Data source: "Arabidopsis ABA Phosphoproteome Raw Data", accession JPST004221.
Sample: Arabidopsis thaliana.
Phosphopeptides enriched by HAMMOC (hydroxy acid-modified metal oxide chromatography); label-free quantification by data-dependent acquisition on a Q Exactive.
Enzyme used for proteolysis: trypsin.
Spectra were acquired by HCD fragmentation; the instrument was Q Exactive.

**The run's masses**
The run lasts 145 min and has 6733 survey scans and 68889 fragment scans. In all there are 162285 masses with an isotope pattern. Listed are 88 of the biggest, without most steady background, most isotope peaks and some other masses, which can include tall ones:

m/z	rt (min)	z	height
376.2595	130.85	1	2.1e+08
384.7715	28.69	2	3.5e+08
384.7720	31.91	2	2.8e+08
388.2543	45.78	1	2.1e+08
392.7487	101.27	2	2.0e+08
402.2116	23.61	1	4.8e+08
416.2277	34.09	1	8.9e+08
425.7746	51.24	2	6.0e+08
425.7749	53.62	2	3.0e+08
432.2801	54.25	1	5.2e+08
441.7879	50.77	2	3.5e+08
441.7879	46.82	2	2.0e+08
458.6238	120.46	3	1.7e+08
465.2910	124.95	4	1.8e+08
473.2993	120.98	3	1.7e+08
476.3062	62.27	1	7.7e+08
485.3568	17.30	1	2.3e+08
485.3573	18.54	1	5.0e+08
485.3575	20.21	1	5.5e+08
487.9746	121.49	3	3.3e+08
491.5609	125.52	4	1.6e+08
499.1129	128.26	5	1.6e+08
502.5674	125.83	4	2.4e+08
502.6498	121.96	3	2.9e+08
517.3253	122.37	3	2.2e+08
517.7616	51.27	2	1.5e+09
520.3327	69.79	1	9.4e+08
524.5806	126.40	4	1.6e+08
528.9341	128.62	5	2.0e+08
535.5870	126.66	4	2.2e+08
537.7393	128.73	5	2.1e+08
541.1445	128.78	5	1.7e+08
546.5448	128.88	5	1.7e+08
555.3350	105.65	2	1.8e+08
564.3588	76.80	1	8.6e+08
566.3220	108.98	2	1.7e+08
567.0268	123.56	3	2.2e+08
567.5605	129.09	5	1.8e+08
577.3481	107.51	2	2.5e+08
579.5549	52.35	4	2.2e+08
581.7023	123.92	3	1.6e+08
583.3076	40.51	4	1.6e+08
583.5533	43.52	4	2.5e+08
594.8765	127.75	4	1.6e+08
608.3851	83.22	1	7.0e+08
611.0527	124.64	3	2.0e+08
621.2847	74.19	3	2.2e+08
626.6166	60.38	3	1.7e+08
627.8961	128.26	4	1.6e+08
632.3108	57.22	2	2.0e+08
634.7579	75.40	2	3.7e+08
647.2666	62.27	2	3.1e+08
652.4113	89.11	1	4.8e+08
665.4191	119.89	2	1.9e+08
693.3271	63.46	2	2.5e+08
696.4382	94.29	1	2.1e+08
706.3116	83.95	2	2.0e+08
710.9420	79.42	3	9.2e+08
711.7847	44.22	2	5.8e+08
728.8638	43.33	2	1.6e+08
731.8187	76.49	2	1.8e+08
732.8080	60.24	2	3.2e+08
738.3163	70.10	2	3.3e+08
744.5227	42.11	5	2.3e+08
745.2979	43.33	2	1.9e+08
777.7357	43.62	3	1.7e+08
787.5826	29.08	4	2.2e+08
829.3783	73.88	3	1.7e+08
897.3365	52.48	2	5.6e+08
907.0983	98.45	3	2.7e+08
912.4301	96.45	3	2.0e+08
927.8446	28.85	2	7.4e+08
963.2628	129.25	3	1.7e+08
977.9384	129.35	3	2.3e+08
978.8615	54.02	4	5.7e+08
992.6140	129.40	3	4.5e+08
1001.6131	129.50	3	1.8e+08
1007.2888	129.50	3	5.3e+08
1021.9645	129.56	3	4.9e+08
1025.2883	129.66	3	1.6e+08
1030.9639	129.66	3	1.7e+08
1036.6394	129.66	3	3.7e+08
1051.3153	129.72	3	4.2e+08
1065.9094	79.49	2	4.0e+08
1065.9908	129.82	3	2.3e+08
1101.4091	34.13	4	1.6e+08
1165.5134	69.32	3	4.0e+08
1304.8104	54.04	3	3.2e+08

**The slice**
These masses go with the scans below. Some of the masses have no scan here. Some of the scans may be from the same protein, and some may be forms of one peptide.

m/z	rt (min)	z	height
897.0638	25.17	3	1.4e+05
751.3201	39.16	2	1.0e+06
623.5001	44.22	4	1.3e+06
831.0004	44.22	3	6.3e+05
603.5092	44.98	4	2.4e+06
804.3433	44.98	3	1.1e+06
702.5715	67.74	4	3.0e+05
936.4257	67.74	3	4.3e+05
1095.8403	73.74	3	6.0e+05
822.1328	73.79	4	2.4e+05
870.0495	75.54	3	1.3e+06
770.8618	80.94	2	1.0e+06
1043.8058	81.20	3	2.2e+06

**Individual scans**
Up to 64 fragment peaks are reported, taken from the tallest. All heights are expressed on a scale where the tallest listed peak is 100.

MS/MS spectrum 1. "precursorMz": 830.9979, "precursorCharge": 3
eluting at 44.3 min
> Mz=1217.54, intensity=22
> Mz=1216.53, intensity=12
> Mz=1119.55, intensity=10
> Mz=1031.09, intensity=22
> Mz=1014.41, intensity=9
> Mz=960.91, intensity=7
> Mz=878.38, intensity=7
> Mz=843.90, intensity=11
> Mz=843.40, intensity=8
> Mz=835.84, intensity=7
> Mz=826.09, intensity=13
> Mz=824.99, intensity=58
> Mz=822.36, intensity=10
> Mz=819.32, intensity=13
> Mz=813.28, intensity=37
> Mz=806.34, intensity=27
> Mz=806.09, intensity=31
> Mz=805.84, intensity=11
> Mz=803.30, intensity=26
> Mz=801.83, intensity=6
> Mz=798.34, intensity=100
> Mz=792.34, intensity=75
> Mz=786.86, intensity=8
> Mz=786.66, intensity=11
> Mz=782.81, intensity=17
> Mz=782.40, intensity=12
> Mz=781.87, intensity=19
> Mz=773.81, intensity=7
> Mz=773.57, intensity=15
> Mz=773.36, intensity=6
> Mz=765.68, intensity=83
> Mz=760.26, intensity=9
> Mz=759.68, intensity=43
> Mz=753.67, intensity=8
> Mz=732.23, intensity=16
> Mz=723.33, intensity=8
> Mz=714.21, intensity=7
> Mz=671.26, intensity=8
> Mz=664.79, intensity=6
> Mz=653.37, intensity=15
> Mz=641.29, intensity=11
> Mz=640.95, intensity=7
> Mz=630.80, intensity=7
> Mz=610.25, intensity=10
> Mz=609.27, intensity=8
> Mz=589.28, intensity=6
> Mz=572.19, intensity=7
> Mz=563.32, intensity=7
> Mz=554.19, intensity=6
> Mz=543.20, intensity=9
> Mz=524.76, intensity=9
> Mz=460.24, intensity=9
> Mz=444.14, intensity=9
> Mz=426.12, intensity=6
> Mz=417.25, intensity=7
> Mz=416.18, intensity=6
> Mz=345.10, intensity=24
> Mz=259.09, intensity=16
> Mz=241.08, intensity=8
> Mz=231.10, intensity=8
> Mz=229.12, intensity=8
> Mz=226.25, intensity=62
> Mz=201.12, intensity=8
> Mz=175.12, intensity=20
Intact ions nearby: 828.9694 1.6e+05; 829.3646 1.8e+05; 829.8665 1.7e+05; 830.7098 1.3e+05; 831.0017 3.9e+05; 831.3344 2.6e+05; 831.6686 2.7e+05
Fragment matches: 175.12 is y1; 417.25 is y3; 653.37 is y5; 460.24 is y7^2; 524.76 is y8^2; 589.28 is y9^2; 259.09 is b2; 610.25 is b5; 723.33 is b6; 630.80 is y10-98^2; 835.84 is y13-98^2; 960.91 is y15-98^2; 241.08 is b2-18; 231.10 is a2; 798.34 is precursor-98^3; 824.99 is precursor-18^3
Call: EEVDHIS[Phospho]NET[Phospho]EEHEHVLER
Certainty: confident

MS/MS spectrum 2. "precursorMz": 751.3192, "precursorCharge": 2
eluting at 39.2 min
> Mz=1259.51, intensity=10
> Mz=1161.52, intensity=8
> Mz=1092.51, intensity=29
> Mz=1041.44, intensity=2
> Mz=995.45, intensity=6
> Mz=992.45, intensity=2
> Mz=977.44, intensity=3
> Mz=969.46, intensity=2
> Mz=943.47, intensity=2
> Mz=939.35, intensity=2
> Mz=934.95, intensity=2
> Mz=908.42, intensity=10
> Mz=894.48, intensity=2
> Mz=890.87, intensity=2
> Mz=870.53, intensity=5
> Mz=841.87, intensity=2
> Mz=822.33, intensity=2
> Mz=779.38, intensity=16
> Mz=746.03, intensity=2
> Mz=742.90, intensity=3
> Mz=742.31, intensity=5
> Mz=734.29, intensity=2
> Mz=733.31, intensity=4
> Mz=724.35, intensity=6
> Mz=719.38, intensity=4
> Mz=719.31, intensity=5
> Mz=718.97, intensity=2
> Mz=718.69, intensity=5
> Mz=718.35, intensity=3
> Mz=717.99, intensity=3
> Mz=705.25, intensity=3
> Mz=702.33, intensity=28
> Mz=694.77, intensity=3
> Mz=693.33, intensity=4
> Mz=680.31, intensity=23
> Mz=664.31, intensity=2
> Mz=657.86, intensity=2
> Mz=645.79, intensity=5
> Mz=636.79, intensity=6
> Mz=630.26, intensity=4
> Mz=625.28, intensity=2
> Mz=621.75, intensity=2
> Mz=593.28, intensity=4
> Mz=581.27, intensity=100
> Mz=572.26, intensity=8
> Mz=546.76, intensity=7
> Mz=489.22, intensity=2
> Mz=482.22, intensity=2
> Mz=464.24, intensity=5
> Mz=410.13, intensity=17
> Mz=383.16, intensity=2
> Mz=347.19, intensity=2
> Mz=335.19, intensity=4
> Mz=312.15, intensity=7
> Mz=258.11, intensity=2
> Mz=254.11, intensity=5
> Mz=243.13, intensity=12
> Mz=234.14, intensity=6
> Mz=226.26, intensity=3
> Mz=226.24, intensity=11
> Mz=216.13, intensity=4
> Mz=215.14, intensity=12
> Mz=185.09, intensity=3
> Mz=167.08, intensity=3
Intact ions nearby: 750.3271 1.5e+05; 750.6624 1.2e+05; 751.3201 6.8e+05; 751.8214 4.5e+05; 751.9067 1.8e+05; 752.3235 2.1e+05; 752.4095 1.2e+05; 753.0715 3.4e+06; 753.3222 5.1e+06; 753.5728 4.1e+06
Fragment matches: 234.14 is y2; 335.19 is y3; 464.24 is y4; 593.28 is y5; 680.31 is y6; 779.38 is y7; 908.42 is y8; 995.45 is y9; 1092.51 is y10; 546.76 is y10^2; 1259.51 is y11; 630.26 is y11^2; 694.77 is y12^2; 243.13 is b2; 410.13 is b3; 822.33 is b7; 216.13 is y2-18; 977.44 is y9-18; 489.22 is y9-18^2; 1161.52 is y11-98; 581.27 is y11-98^2; 621.75 is y11-17^2; 645.79 is y12-98^2; 312.15 is b3-98; 625.28 is b6-98; 705.25 is b6-18; 724.35 is b7-98; 215.14 is a2; 702.33 is precursor-98^2; 742.31 is precursor-18^2; 167.08 is int(PS-18); 185.09 is int(PS)
Call: LES[Phospho]PSEVSEETSK
Certainty: confident

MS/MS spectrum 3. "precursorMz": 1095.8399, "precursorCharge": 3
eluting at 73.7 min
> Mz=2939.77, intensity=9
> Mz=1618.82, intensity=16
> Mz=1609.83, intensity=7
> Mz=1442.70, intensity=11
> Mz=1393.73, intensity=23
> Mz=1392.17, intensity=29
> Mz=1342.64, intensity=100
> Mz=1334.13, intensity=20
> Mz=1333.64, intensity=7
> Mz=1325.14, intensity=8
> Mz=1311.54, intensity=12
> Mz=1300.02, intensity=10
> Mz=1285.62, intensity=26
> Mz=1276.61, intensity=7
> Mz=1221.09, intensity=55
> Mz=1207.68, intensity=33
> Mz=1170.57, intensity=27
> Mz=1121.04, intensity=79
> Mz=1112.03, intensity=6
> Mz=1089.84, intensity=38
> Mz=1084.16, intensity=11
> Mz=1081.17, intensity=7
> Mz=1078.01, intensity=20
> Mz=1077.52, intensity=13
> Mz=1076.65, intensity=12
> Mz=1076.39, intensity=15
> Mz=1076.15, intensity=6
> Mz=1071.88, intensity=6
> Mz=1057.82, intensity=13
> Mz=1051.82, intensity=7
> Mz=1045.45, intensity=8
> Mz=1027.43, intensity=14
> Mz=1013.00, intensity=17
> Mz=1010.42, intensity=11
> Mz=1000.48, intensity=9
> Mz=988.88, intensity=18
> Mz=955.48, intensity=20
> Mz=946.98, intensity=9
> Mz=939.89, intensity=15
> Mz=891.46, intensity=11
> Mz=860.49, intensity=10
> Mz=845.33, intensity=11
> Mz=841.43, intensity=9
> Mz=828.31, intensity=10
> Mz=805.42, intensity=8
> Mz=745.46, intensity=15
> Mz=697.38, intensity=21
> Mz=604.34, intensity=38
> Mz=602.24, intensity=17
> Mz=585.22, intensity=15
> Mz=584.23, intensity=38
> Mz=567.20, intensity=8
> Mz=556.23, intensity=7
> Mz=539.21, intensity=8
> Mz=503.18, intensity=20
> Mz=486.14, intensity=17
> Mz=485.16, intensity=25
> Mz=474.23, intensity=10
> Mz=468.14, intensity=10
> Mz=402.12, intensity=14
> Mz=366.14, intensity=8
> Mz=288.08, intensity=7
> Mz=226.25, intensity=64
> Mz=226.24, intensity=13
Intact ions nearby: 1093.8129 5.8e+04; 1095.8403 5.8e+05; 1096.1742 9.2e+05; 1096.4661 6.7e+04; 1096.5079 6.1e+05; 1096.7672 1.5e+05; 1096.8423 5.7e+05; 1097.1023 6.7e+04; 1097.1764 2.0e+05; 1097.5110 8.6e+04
Fragment matches: 745.46 is y6; 860.49 is y7; 1207.68 is y10; 604.34 is y10^2; 1393.73 is y12; 697.38 is y12^2; 1609.83 is y14; 805.42 is y14^2; 891.46 is y16^2; 955.48 is y17^2; 1013.00 is y18^2; 1077.52 is y19^2; 1121.04 is y20^2; 1170.57 is y21^2; 1221.09 is y22^2; 1285.62 is y23^2; 1342.64 is y24^2; 1392.17 is y25^2; 1442.70 is y26^2; 288.08 is b3; 402.12 is b4; 503.18 is b5; 602.24 is b6; 845.33 is b8; 1045.45 is b10; 946.98 is y17-17^2; 1112.03 is y20-18^2; 1276.61 is y23-18^2; 1333.64 is y24-18^2; 1334.13 is y24-17^2; 485.16 is b5-18; 486.14 is b5-17; 584.23 is b6-18; 585.22 is b6-17; 828.31 is b8-17; 1027.43 is b10-18; 1311.54 is b25-18^2; 1089.84 is precursor-18^3
Call: N[Deamidated]GDNTVNETVSEDQTATDGEPLHDVETIKR
Certainty: confident

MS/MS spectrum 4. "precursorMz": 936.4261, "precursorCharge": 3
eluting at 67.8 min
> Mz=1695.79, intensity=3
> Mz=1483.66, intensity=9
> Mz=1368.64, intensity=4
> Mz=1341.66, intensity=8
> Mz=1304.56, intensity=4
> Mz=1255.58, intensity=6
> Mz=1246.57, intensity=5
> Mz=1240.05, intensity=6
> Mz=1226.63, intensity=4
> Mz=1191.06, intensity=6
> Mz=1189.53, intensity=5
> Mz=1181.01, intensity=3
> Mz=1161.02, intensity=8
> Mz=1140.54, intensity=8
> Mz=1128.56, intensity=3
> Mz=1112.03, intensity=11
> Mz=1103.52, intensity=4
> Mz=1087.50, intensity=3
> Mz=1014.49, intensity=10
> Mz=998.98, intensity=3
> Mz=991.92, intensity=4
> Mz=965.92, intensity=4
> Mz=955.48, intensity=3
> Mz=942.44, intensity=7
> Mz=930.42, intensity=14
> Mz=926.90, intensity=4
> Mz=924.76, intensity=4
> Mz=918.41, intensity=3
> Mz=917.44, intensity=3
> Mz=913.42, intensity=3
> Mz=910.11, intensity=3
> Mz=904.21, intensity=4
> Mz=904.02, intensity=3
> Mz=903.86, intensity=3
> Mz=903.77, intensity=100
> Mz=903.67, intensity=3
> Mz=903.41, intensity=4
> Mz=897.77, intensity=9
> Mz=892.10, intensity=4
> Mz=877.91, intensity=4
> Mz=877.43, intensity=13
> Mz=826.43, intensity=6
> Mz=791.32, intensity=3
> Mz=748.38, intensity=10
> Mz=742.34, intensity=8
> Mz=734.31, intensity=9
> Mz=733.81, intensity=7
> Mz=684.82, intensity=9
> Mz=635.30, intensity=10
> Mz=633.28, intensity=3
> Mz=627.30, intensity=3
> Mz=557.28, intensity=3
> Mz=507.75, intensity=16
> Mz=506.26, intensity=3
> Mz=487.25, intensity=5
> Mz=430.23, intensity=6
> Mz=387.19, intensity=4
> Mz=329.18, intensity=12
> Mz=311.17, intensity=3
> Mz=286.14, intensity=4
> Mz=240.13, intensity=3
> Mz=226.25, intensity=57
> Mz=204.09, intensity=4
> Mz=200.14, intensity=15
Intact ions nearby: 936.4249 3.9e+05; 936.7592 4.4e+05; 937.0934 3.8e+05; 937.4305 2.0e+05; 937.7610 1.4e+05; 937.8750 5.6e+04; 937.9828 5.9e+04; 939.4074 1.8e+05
Fragment matches: 506.26 is y4; 635.30 is y5; 748.38 is y6; 877.43 is y7; 1014.49 is y8; 507.75 is y8^2; 557.28 is y9^2; 733.81 is y12^2; 791.32 is y13^2; 926.90 is y16^2; 1161.02 is y20^2; 1189.53 is y21^2; 1240.05 is y22^2; 1304.56 is y23^2; 200.14 is b2; 329.18 is b3; 430.23 is b4; 487.25 is b5; 826.43 is b8; 955.48 is b9; 1226.63 is b12; 1341.66 is b13; 965.92 is b18^2; 684.82 is y12-98^2; 1483.66 is y13-98; 742.34 is y13-98^2; 877.91 is y16-98^2; 942.44 is y17-98^2; 998.98 is y18-98^2; 1112.03 is y20-98^2; 1140.54 is y21-98^2; 1181.01 is y21-17^2; 1191.06 is y22-98^2; 1255.58 is y23-98^2; 311.17 is b3-18; 1695.79 is b17-98; 903.77 is precursor-98^3; 930.42 is precursor-18^3; 286.14 is int(AVD); 387.19 is int(TAVD); 734.31 is y12^2 13C
Call: AKETGPEIETAVDGES[Phospho]VHEIETTER
Certainty: confident

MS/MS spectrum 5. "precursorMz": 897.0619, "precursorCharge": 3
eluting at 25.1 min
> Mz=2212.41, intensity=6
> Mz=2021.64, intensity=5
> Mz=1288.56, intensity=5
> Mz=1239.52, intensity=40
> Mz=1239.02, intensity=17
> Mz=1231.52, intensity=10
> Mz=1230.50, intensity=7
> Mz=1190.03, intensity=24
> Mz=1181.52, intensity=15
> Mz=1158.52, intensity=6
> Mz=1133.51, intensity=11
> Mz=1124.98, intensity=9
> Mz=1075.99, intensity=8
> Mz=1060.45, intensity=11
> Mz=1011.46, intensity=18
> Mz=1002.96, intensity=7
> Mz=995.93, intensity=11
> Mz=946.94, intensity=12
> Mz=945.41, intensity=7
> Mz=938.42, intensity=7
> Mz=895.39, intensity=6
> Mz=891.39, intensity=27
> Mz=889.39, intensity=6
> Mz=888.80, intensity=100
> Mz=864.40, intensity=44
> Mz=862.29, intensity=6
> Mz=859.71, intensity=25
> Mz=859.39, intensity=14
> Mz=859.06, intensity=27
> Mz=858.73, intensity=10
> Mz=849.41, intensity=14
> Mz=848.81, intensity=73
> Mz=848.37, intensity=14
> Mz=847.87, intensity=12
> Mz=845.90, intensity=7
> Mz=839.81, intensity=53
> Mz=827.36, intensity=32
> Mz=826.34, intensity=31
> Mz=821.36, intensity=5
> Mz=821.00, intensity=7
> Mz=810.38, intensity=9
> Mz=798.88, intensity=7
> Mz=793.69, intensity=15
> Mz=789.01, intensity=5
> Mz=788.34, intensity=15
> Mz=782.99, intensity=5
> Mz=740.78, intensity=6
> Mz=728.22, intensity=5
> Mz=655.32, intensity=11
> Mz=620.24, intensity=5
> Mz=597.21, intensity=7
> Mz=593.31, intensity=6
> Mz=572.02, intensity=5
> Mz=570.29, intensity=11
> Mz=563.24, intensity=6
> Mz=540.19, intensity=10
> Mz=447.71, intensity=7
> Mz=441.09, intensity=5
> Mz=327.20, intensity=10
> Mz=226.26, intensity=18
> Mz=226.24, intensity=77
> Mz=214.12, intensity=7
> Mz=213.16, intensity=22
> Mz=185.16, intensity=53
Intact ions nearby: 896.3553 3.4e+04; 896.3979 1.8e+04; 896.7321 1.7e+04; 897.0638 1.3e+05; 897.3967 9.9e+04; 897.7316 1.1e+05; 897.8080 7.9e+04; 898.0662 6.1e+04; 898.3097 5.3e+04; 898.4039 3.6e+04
Fragment matches: 655.32 is y5; 827.36 is y7; 945.41 is y16^2; 995.93 is y17^2; 1060.45 is y18^2; 1124.98 is y19^2; 1239.02 is y21^2; 826.34 is y21^3; 1288.56 is y22^2; 213.16 is b2; 327.20 is b3; 570.29 is b5; 938.42 is y8-17; 810.38 is y14-98^2; 845.90 is y15-98^2; 946.94 is y17-98^2; 1011.46 is y18-98^2; 1075.99 is y19-98^2; 1190.03 is y21-98^2; 1230.50 is y21-17^2; 1158.52 is b21-98^2; 185.16 is a2; 864.40 is precursor-98^3; 891.39 is precursor-17^3; 1239.52 is y21^2 13C
Call: IVNNEETTAHESES[Phospho]LKGDNHQEK
Certainty: tentative
Not ruled out: IVNNEETTAHES[Phospho]ESLKGDNHQEK - tentative
Same sequence; the site is what is uncertain.

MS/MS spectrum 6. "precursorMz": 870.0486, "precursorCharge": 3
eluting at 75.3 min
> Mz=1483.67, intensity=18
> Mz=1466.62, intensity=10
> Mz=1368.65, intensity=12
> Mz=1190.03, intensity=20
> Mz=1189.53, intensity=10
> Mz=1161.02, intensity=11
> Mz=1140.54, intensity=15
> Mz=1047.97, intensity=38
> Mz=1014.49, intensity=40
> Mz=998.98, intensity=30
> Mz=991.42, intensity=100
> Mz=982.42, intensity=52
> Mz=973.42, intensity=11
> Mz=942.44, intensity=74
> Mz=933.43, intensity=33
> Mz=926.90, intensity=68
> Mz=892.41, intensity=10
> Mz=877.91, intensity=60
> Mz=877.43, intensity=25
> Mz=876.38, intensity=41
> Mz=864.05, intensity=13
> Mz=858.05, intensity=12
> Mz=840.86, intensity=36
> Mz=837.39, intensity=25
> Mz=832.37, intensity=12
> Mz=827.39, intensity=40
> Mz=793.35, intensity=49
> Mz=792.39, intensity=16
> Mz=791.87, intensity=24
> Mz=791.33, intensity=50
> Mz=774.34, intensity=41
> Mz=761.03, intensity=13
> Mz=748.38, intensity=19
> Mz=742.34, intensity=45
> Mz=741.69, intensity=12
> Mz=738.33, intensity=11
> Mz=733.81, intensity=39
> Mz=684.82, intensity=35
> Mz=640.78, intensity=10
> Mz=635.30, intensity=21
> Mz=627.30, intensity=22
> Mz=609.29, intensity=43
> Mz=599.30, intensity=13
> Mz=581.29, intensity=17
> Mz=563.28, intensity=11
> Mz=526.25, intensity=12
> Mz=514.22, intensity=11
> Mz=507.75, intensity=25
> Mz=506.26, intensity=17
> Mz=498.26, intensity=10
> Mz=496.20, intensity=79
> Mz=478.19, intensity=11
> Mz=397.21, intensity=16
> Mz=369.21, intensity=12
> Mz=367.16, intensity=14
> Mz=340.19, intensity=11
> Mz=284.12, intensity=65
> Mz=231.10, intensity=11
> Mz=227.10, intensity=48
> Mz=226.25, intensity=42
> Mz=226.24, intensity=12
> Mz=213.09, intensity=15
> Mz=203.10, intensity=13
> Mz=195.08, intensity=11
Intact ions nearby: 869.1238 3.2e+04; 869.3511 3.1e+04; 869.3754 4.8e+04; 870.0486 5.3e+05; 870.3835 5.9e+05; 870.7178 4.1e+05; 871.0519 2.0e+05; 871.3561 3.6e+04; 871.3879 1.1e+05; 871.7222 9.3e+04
Compared with scan 4, the neutral mass is about 199.13 Da lighter. The peaks in common include that scan's y7, y8, y8^2, y12^2, y13^2, y16^2, y20^2 and y21^2. Shifted by that mass: that scan's b4 to 231.10 (b2 here), b8 to 627.30 (b6 here).
Fragment matches: 506.26 is y4; 635.30 is y5; 748.38 is y6; 877.43 is y7; 1014.49 is y8; 507.75 is y8^2; 640.78 is y10^2; 1466.62 is y12; 733.81 is y12^2; 791.33 is y13^2; 840.86 is y14^2; 876.38 is y15^2; 926.90 is y16^2; 991.42 is y17^2; 1047.97 is y18^2; 1161.02 is y20^2; 774.34 is y20^3; 1189.53 is y21^2; 793.35 is y21^3; 231.10 is b2; 514.22 is b5; 627.30 is b6; 1368.65 is y12-98; 684.82 is y12-98^2; 1483.67 is y13-98; 742.34 is y13-98^2; 791.87 is y14-98^2; 827.39 is y15-98^2; 877.91 is y16-98^2; 942.44 is y17-98^2; 982.42 is y17-18^2; 998.98 is y18-98^2; 1140.54 is y21-98^2; 213.09 is b2-18; 367.16 is b4-18; 496.20 is b5-18; 609.29 is b6-18; 738.33 is b7-18; 203.10 is a2; 599.30 is a6; 837.39 is precursor-98^3; 864.05 is precursor-18^3; 227.10 is int(PE); 284.12 is int(GPE); 340.19 is int(PEI); 397.21 is int(GPEI); 1190.03 is y21^2 13C
Call: ETGPEIETAVDGES[Phospho]VHEIETTER
Certainty: confident

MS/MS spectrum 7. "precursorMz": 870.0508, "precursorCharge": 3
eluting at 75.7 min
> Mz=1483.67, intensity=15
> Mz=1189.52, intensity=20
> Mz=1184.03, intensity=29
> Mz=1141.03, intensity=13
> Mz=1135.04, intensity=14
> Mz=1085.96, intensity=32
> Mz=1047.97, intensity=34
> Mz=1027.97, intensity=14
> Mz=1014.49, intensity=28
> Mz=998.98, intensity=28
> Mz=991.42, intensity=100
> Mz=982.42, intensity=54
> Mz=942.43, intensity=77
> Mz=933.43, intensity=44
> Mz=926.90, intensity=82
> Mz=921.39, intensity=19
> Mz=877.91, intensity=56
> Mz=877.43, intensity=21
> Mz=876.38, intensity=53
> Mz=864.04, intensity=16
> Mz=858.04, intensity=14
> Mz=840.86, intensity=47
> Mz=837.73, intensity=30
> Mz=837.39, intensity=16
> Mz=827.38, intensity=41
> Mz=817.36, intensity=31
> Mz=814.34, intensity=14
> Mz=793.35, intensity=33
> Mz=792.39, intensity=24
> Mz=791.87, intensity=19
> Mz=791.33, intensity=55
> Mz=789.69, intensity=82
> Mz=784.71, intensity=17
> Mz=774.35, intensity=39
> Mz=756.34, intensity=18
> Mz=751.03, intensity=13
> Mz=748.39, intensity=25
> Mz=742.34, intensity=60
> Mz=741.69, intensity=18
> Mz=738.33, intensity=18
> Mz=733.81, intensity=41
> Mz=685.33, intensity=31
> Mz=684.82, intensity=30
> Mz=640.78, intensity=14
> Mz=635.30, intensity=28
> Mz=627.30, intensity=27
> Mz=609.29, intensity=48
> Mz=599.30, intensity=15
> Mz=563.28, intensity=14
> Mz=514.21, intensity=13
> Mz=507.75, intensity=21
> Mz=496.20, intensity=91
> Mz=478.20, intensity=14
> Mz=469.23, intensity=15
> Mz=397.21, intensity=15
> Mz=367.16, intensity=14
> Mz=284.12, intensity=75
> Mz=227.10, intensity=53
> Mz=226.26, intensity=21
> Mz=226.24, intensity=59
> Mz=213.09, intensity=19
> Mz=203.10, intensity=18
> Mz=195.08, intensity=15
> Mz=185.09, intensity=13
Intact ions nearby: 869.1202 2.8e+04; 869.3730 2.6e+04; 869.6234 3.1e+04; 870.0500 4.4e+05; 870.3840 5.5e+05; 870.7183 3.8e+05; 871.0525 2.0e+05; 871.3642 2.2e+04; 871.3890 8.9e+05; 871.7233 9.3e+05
Same precursor as scan 6 and at about the same time. Shared peaks include scan 6's y14^2, y15^2, y16^2, y17^2, y18^2, y20^3, y21^2 and y21^3.
Fragment matches: 635.30 is y5; 748.39 is y6; 877.43 is y7; 1014.49 is y8; 507.75 is y8^2; 640.78 is y10^2; 733.81 is y12^2; 791.33 is y13^2; 840.86 is y14^2; 876.38 is y15^2; 926.90 is y16^2; 991.42 is y17^2; 1047.97 is y18^2; 774.35 is y20^3; 1189.52 is y21^2; 793.35 is y21^3; 514.21 is b5; 627.30 is b6; 756.34 is b7; 684.82 is y12-98^2; 1483.67 is y13-98; 742.34 is y13-98^2; 791.87 is y14-98^2; 827.38 is y15-98^2; 877.91 is y16-98^2; 942.43 is y17-98^2; 982.42 is y17-18^2; 998.98 is y18-98^2; 213.09 is b2-18; 367.16 is b4-18; 496.20 is b5-18; 609.29 is b6-18; 738.33 is b7-18; 817.36 is b16-98^2; 203.10 is a2; 599.30 is a6; 837.39 is precursor-98^3; 864.04 is precursor-18^3; 227.10 is int(PE); 284.12 is int(GPE); 397.21 is int(GPEI); 469.23 is int(PEIE); 685.33 is y12-98^2 13C; 837.73 is precursor-98^3 13C
Call: ETGPEIETAVDGES[Phospho]VHEIETTER
Certainty: confident

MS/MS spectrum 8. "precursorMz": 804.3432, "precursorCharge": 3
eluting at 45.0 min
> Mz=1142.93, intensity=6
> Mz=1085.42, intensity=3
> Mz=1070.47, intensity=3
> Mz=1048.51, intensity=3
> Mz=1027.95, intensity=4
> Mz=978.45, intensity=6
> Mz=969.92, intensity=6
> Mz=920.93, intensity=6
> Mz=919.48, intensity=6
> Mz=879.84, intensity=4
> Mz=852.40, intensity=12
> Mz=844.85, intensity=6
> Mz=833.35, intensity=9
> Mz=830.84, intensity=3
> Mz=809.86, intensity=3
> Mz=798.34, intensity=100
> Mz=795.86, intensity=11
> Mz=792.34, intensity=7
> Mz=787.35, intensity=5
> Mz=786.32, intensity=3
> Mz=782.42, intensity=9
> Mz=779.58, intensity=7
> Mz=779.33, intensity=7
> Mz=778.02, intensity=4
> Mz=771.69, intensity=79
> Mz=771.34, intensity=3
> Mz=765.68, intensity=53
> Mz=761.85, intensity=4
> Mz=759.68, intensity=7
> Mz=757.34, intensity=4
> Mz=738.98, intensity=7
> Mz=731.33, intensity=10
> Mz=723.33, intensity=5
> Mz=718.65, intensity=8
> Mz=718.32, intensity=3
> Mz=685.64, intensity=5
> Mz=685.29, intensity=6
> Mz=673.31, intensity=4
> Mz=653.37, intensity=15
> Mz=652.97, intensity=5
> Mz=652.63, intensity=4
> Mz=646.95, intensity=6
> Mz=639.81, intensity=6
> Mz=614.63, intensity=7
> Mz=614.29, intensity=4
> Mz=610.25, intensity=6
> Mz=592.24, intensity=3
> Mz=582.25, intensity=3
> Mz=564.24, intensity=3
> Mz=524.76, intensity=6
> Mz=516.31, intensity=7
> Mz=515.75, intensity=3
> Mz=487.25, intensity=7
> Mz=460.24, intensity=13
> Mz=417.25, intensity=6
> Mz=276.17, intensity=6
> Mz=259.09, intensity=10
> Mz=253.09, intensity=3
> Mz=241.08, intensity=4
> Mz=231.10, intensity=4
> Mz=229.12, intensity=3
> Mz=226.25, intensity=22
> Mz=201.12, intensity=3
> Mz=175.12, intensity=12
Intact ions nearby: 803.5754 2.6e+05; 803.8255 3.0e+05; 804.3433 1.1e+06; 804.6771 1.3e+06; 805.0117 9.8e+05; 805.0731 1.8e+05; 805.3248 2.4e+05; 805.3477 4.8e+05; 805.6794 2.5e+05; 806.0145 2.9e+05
Compared with scan 1, the neutral mass is about 79.96 Da lighter. Recurring here: scan 1's b2, b5, b6, y1, y3, y5, y7^2 and y8^2.
Fragment matches: 175.12 is y1; 417.25 is y3; 516.31 is y4; 653.37 is y5; 782.42 is y6; 919.48 is y7; 460.24 is y7^2; 1048.51 is y8; 524.76 is y8^2; 639.81 is y10^2; 844.85 is y13^2; 969.92 is y15^2; 685.29 is y16^3; 718.32 is y17^3; 259.09 is b2; 610.25 is b5; 723.33 is b6; 879.84 is b14^2; 515.75 is y8-18^2; 795.86 is y13-98^2; 852.40 is y14-98^2; 920.93 is y15-98^2; 978.45 is y16-98^2; 241.08 is b2-18; 592.24 is b5-18; 830.84 is b14-98^2; 231.10 is a2; 582.25 is a5; 771.69 is precursor-98^3; 798.34 is precursor-18^3; 201.12 is int(EV-28); 229.12 is int(EV); 253.09 is int(DH)
Call: EEVDHIS[Phospho]NETEEHEHVLER
Certainty: confident

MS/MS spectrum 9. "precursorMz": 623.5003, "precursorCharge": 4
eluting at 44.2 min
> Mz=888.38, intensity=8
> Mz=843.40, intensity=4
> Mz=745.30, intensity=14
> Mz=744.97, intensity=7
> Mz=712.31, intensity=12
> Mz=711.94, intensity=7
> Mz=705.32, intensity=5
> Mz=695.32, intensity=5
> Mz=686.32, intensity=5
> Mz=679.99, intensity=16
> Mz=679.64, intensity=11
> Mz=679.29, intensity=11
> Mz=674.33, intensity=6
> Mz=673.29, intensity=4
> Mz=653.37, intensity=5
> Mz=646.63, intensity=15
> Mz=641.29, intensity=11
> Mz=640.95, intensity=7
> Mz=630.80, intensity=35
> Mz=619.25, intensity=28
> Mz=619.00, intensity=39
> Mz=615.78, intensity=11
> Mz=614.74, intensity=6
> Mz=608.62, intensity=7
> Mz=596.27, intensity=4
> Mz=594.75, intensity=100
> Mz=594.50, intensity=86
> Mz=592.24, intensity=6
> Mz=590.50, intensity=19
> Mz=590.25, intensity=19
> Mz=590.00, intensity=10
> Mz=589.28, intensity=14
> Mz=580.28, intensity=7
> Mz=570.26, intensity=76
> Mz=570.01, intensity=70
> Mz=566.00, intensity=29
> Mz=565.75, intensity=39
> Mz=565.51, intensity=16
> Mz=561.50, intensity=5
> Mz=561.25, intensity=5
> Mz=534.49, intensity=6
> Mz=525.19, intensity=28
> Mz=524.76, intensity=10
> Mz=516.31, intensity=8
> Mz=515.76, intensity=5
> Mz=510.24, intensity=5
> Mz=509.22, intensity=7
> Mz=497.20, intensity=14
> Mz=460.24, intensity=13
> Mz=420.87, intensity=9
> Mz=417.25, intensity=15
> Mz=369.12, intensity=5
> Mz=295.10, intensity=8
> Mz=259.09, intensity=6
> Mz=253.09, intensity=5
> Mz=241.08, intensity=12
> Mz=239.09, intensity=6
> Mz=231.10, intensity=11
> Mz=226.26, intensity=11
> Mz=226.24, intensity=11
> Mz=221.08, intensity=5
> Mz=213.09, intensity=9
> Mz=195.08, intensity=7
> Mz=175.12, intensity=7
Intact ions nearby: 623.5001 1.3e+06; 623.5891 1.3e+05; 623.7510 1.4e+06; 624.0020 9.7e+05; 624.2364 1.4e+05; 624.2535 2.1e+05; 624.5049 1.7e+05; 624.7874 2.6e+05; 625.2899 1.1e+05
The same neutral mass as scan 1, at another charge and at about the same time. Shared peaks include that scan's b2, y1, y3, y5, y7^2, y8^2 and y9^2.
Fragment matches: 175.12 is y1; 417.25 is y3; 516.31 is y4; 653.37 is y5; 460.24 is y7^2; 524.76 is y8^2; 589.28 is y9^2; 711.94 is y16^3; 744.97 is y17^3; 259.09 is b2; 515.76 is y8-18^2; 580.28 is y9-18^2; 630.80 is y10-98^2; 695.32 is y11-98^2; 241.08 is b2-18; 592.24 is b5-18; 705.32 is b6-18; 231.10 is a2; 619.00 is precursor-18^4; 619.25 is precursor-17^4; 525.19 is int(EEHE); 745.30 is y17^3 13C
Call: EEVDHIS[Phospho]NET[Phospho]EEHEHVLER
Certainty: confident

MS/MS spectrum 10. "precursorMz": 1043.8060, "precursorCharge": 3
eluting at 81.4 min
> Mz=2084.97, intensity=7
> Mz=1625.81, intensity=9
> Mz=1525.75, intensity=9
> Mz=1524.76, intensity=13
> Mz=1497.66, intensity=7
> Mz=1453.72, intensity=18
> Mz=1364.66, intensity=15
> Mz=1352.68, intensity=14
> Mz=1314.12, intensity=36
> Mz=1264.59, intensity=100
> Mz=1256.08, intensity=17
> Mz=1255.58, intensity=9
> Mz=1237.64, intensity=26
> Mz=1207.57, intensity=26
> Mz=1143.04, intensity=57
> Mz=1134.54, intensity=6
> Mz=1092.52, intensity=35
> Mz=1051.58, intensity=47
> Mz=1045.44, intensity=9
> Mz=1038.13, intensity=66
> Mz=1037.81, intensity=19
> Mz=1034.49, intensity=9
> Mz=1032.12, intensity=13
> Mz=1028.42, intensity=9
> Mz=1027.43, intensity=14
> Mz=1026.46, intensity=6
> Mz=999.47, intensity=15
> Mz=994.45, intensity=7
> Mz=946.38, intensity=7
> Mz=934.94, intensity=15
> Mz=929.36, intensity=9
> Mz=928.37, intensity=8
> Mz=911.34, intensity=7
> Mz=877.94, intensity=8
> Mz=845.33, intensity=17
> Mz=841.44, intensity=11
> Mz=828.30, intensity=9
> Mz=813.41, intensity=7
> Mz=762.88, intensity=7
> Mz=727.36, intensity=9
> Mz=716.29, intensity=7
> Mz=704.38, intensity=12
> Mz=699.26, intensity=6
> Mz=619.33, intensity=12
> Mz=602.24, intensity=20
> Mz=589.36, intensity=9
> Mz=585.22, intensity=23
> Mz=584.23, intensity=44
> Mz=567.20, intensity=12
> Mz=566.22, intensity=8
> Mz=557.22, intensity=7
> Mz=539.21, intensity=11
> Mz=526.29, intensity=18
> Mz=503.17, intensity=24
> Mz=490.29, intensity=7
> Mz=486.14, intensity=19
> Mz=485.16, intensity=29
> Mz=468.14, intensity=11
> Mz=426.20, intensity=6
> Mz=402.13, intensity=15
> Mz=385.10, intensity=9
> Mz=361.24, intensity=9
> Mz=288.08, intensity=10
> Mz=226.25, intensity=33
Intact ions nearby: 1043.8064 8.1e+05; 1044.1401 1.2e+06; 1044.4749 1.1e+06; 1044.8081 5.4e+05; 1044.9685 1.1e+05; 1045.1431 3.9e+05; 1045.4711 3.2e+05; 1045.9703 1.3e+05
Compared with scan 3, this peptide measures about 156.10 Da lighter. The peaks in common include scan 3's b3, b4, b5, b6, b8 and b10. Shifted by that mass, divided by the ion's charge: scan 3's y6 to 589.36 (y5 here), y7 to 704.38 (y6 here), y10 to 1051.58 (y9 here), y10^2 to 526.29 (y9^2 here), y12 to 1237.64 (y11 here).
Fragment matches: 361.24 is y3; 490.29 is y4; 589.36 is y5; 704.38 is y6; 841.44 is y7; 1051.58 is y9; 526.29 is y9^2; 1237.64 is y11; 619.33 is y11^2; 1352.68 is y12; 1453.72 is y13; 727.36 is y13^2; 1524.76 is y14; 762.88 is y14^2; 1625.81 is y15; 813.41 is y15^2; 934.94 is y17^2; 999.47 is y18^2; 2084.97 is y19; 1092.52 is y20^2; 1143.04 is y21^2; 1207.57 is y22^2; 1264.59 is y23^2; 1314.12 is y24^2; 1364.66 is y25^2; 288.08 is b3; 402.13 is b4; 503.17 is b5; 602.24 is b6; 716.29 is b7; 845.33 is b8; 946.38 is b9; 1045.44 is b10; 1134.54 is y21-17^2; 1255.58 is y23-18^2; 1256.08 is y23-17^2; 385.10 is b4-17; 485.16 is b5-18; 486.14 is b5-17; 584.23 is b6-18; 585.22 is b6-17; 699.26 is b7-17; 828.30 is b8-17; 928.37 is b9-18; 929.36 is b9-17; 1027.43 is b10-18; 1028.42 is b10-17; 1037.81 is precursor-18^3; 1038.13 is precursor-17^3
Call: N[Deamidated]GDNTVNETVSEDQTATDGEPLHDVETIK
Certainty: confident

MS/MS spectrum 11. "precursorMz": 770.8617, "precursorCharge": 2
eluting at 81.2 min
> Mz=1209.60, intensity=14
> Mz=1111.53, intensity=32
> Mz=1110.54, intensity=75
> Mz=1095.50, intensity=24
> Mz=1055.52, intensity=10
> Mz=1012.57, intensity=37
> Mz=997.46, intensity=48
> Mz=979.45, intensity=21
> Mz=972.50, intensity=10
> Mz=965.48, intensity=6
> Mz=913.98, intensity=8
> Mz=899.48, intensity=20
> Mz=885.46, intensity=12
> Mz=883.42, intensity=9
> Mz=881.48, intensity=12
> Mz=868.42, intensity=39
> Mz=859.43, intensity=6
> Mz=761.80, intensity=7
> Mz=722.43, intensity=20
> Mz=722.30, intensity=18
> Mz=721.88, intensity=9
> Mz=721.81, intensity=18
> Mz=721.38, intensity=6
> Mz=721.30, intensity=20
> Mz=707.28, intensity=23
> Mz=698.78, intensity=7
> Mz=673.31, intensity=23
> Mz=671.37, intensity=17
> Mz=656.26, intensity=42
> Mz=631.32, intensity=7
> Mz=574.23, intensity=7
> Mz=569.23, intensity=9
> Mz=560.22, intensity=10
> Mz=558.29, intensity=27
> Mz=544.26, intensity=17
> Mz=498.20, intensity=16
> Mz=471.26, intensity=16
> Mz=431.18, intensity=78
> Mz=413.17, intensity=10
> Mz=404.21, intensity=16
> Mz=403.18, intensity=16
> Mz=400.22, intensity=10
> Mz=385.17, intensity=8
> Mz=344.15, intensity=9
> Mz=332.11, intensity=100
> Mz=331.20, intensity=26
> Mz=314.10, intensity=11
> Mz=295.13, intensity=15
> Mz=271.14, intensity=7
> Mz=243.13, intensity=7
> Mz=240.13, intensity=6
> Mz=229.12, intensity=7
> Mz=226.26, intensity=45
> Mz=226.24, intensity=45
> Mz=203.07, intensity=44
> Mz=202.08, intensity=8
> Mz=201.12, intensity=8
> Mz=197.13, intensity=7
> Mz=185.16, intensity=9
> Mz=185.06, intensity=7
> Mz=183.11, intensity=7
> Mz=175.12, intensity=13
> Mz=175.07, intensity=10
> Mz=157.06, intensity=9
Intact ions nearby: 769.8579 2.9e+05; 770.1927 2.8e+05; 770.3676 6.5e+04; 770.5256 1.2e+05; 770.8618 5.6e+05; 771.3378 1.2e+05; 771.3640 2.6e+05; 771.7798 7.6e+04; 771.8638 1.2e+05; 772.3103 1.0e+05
Fragment matches: 331.20 is y3; 498.20 is y4; 569.23 is y5; 656.26 is y6; 868.42 is y8; 997.46 is y9; 1110.54 is y10; 203.07 is b2; 332.11 is b3; 431.18 is b4; 544.26 is b5; 673.31 is b6; 885.46 is b8; 400.22 is y4-98; 471.26 is y5-98; 558.29 is y6-98; 671.37 is y7-98; 899.48 is y9-98; 979.45 is y9-18; 1012.57 is y10-98; 185.06 is b2-18; 314.10 is b3-18; 413.17 is b4-18; 175.07 is a2; 403.18 is a4; 183.11 is int(LS-18); 201.12 is int(LS); 229.12 is int(EV); 243.13 is int(IE); 344.15 is int(DEV)
Call: SDEVIEVLSAS[Phospho]PSK
Certainty: fairly confident
Not ruled out: SDEVIEVLSASPS[Phospho]K - doubtful
Same sequence; the site is what is uncertain.

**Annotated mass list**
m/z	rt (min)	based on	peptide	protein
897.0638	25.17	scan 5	IVNNEETTAHESES[Phospho]LKGDNHQEK (site uncertain)	Similarity to heat shock protein (Q9FND5)
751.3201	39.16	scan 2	LES[Phospho]PSEVSEETSK	Similarity to heat shock protein (Q9FND5)
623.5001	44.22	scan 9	EEVDHIS[Phospho]NET[Phospho]EEHEHVLER	Similarity to heat shock protein (Q9FND5)
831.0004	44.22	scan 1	EEVDHIS[Phospho]NET[Phospho]EEHEHVLER	Similarity to heat shock protein (Q9FND5)
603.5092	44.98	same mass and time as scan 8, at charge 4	EEVDHIS[Phospho]NETEEHEHVLER	Similarity to heat shock protein (Q9FND5)
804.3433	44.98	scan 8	EEVDHIS[Phospho]NETEEHEHVLER	Similarity to heat shock protein (Q9FND5)
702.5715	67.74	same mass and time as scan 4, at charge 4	AKETGPEIETAVDGES[Phospho]VHEIETTER	Similarity to heat shock protein (Q9FND5)
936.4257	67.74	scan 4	AKETGPEIETAVDGES[Phospho]VHEIETTER	Similarity to heat shock protein (Q9FND5)
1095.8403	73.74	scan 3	N[Deamidated]GDNTVNETVSEDQTATDGEPLHDVETIKR	Similarity to heat shock protein (Q9FND5)
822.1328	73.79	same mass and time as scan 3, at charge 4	N[Deamidated]GDNTVNETVSEDQTATDGEPLHDVETIKR	Similarity to heat shock protein (Q9FND5)
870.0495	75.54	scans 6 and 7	ETGPEIETAVDGES[Phospho]VHEIETTER	Similarity to heat shock protein (Q9FND5)
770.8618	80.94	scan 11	SDEVIEVLSAS[Phospho]PSK (site uncertain)	Similarity to heat shock protein (Q9FND5)
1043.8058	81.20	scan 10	N[Deamidated]GDNTVNETVSEDQTATDGEPLHDVETIK	Similarity to heat shock protein (Q9FND5)

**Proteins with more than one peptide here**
- Scans 1, 2, 3, 4, 5, 6, 7, 8, 9, 10 and 11: 8 peptides of Similarity to heat shock protein (Q9FND5). These scans cover residues 239-268, 505-529, 640-658, 866-878, 1013-1026 and 1233-1255 of its 2910 residues.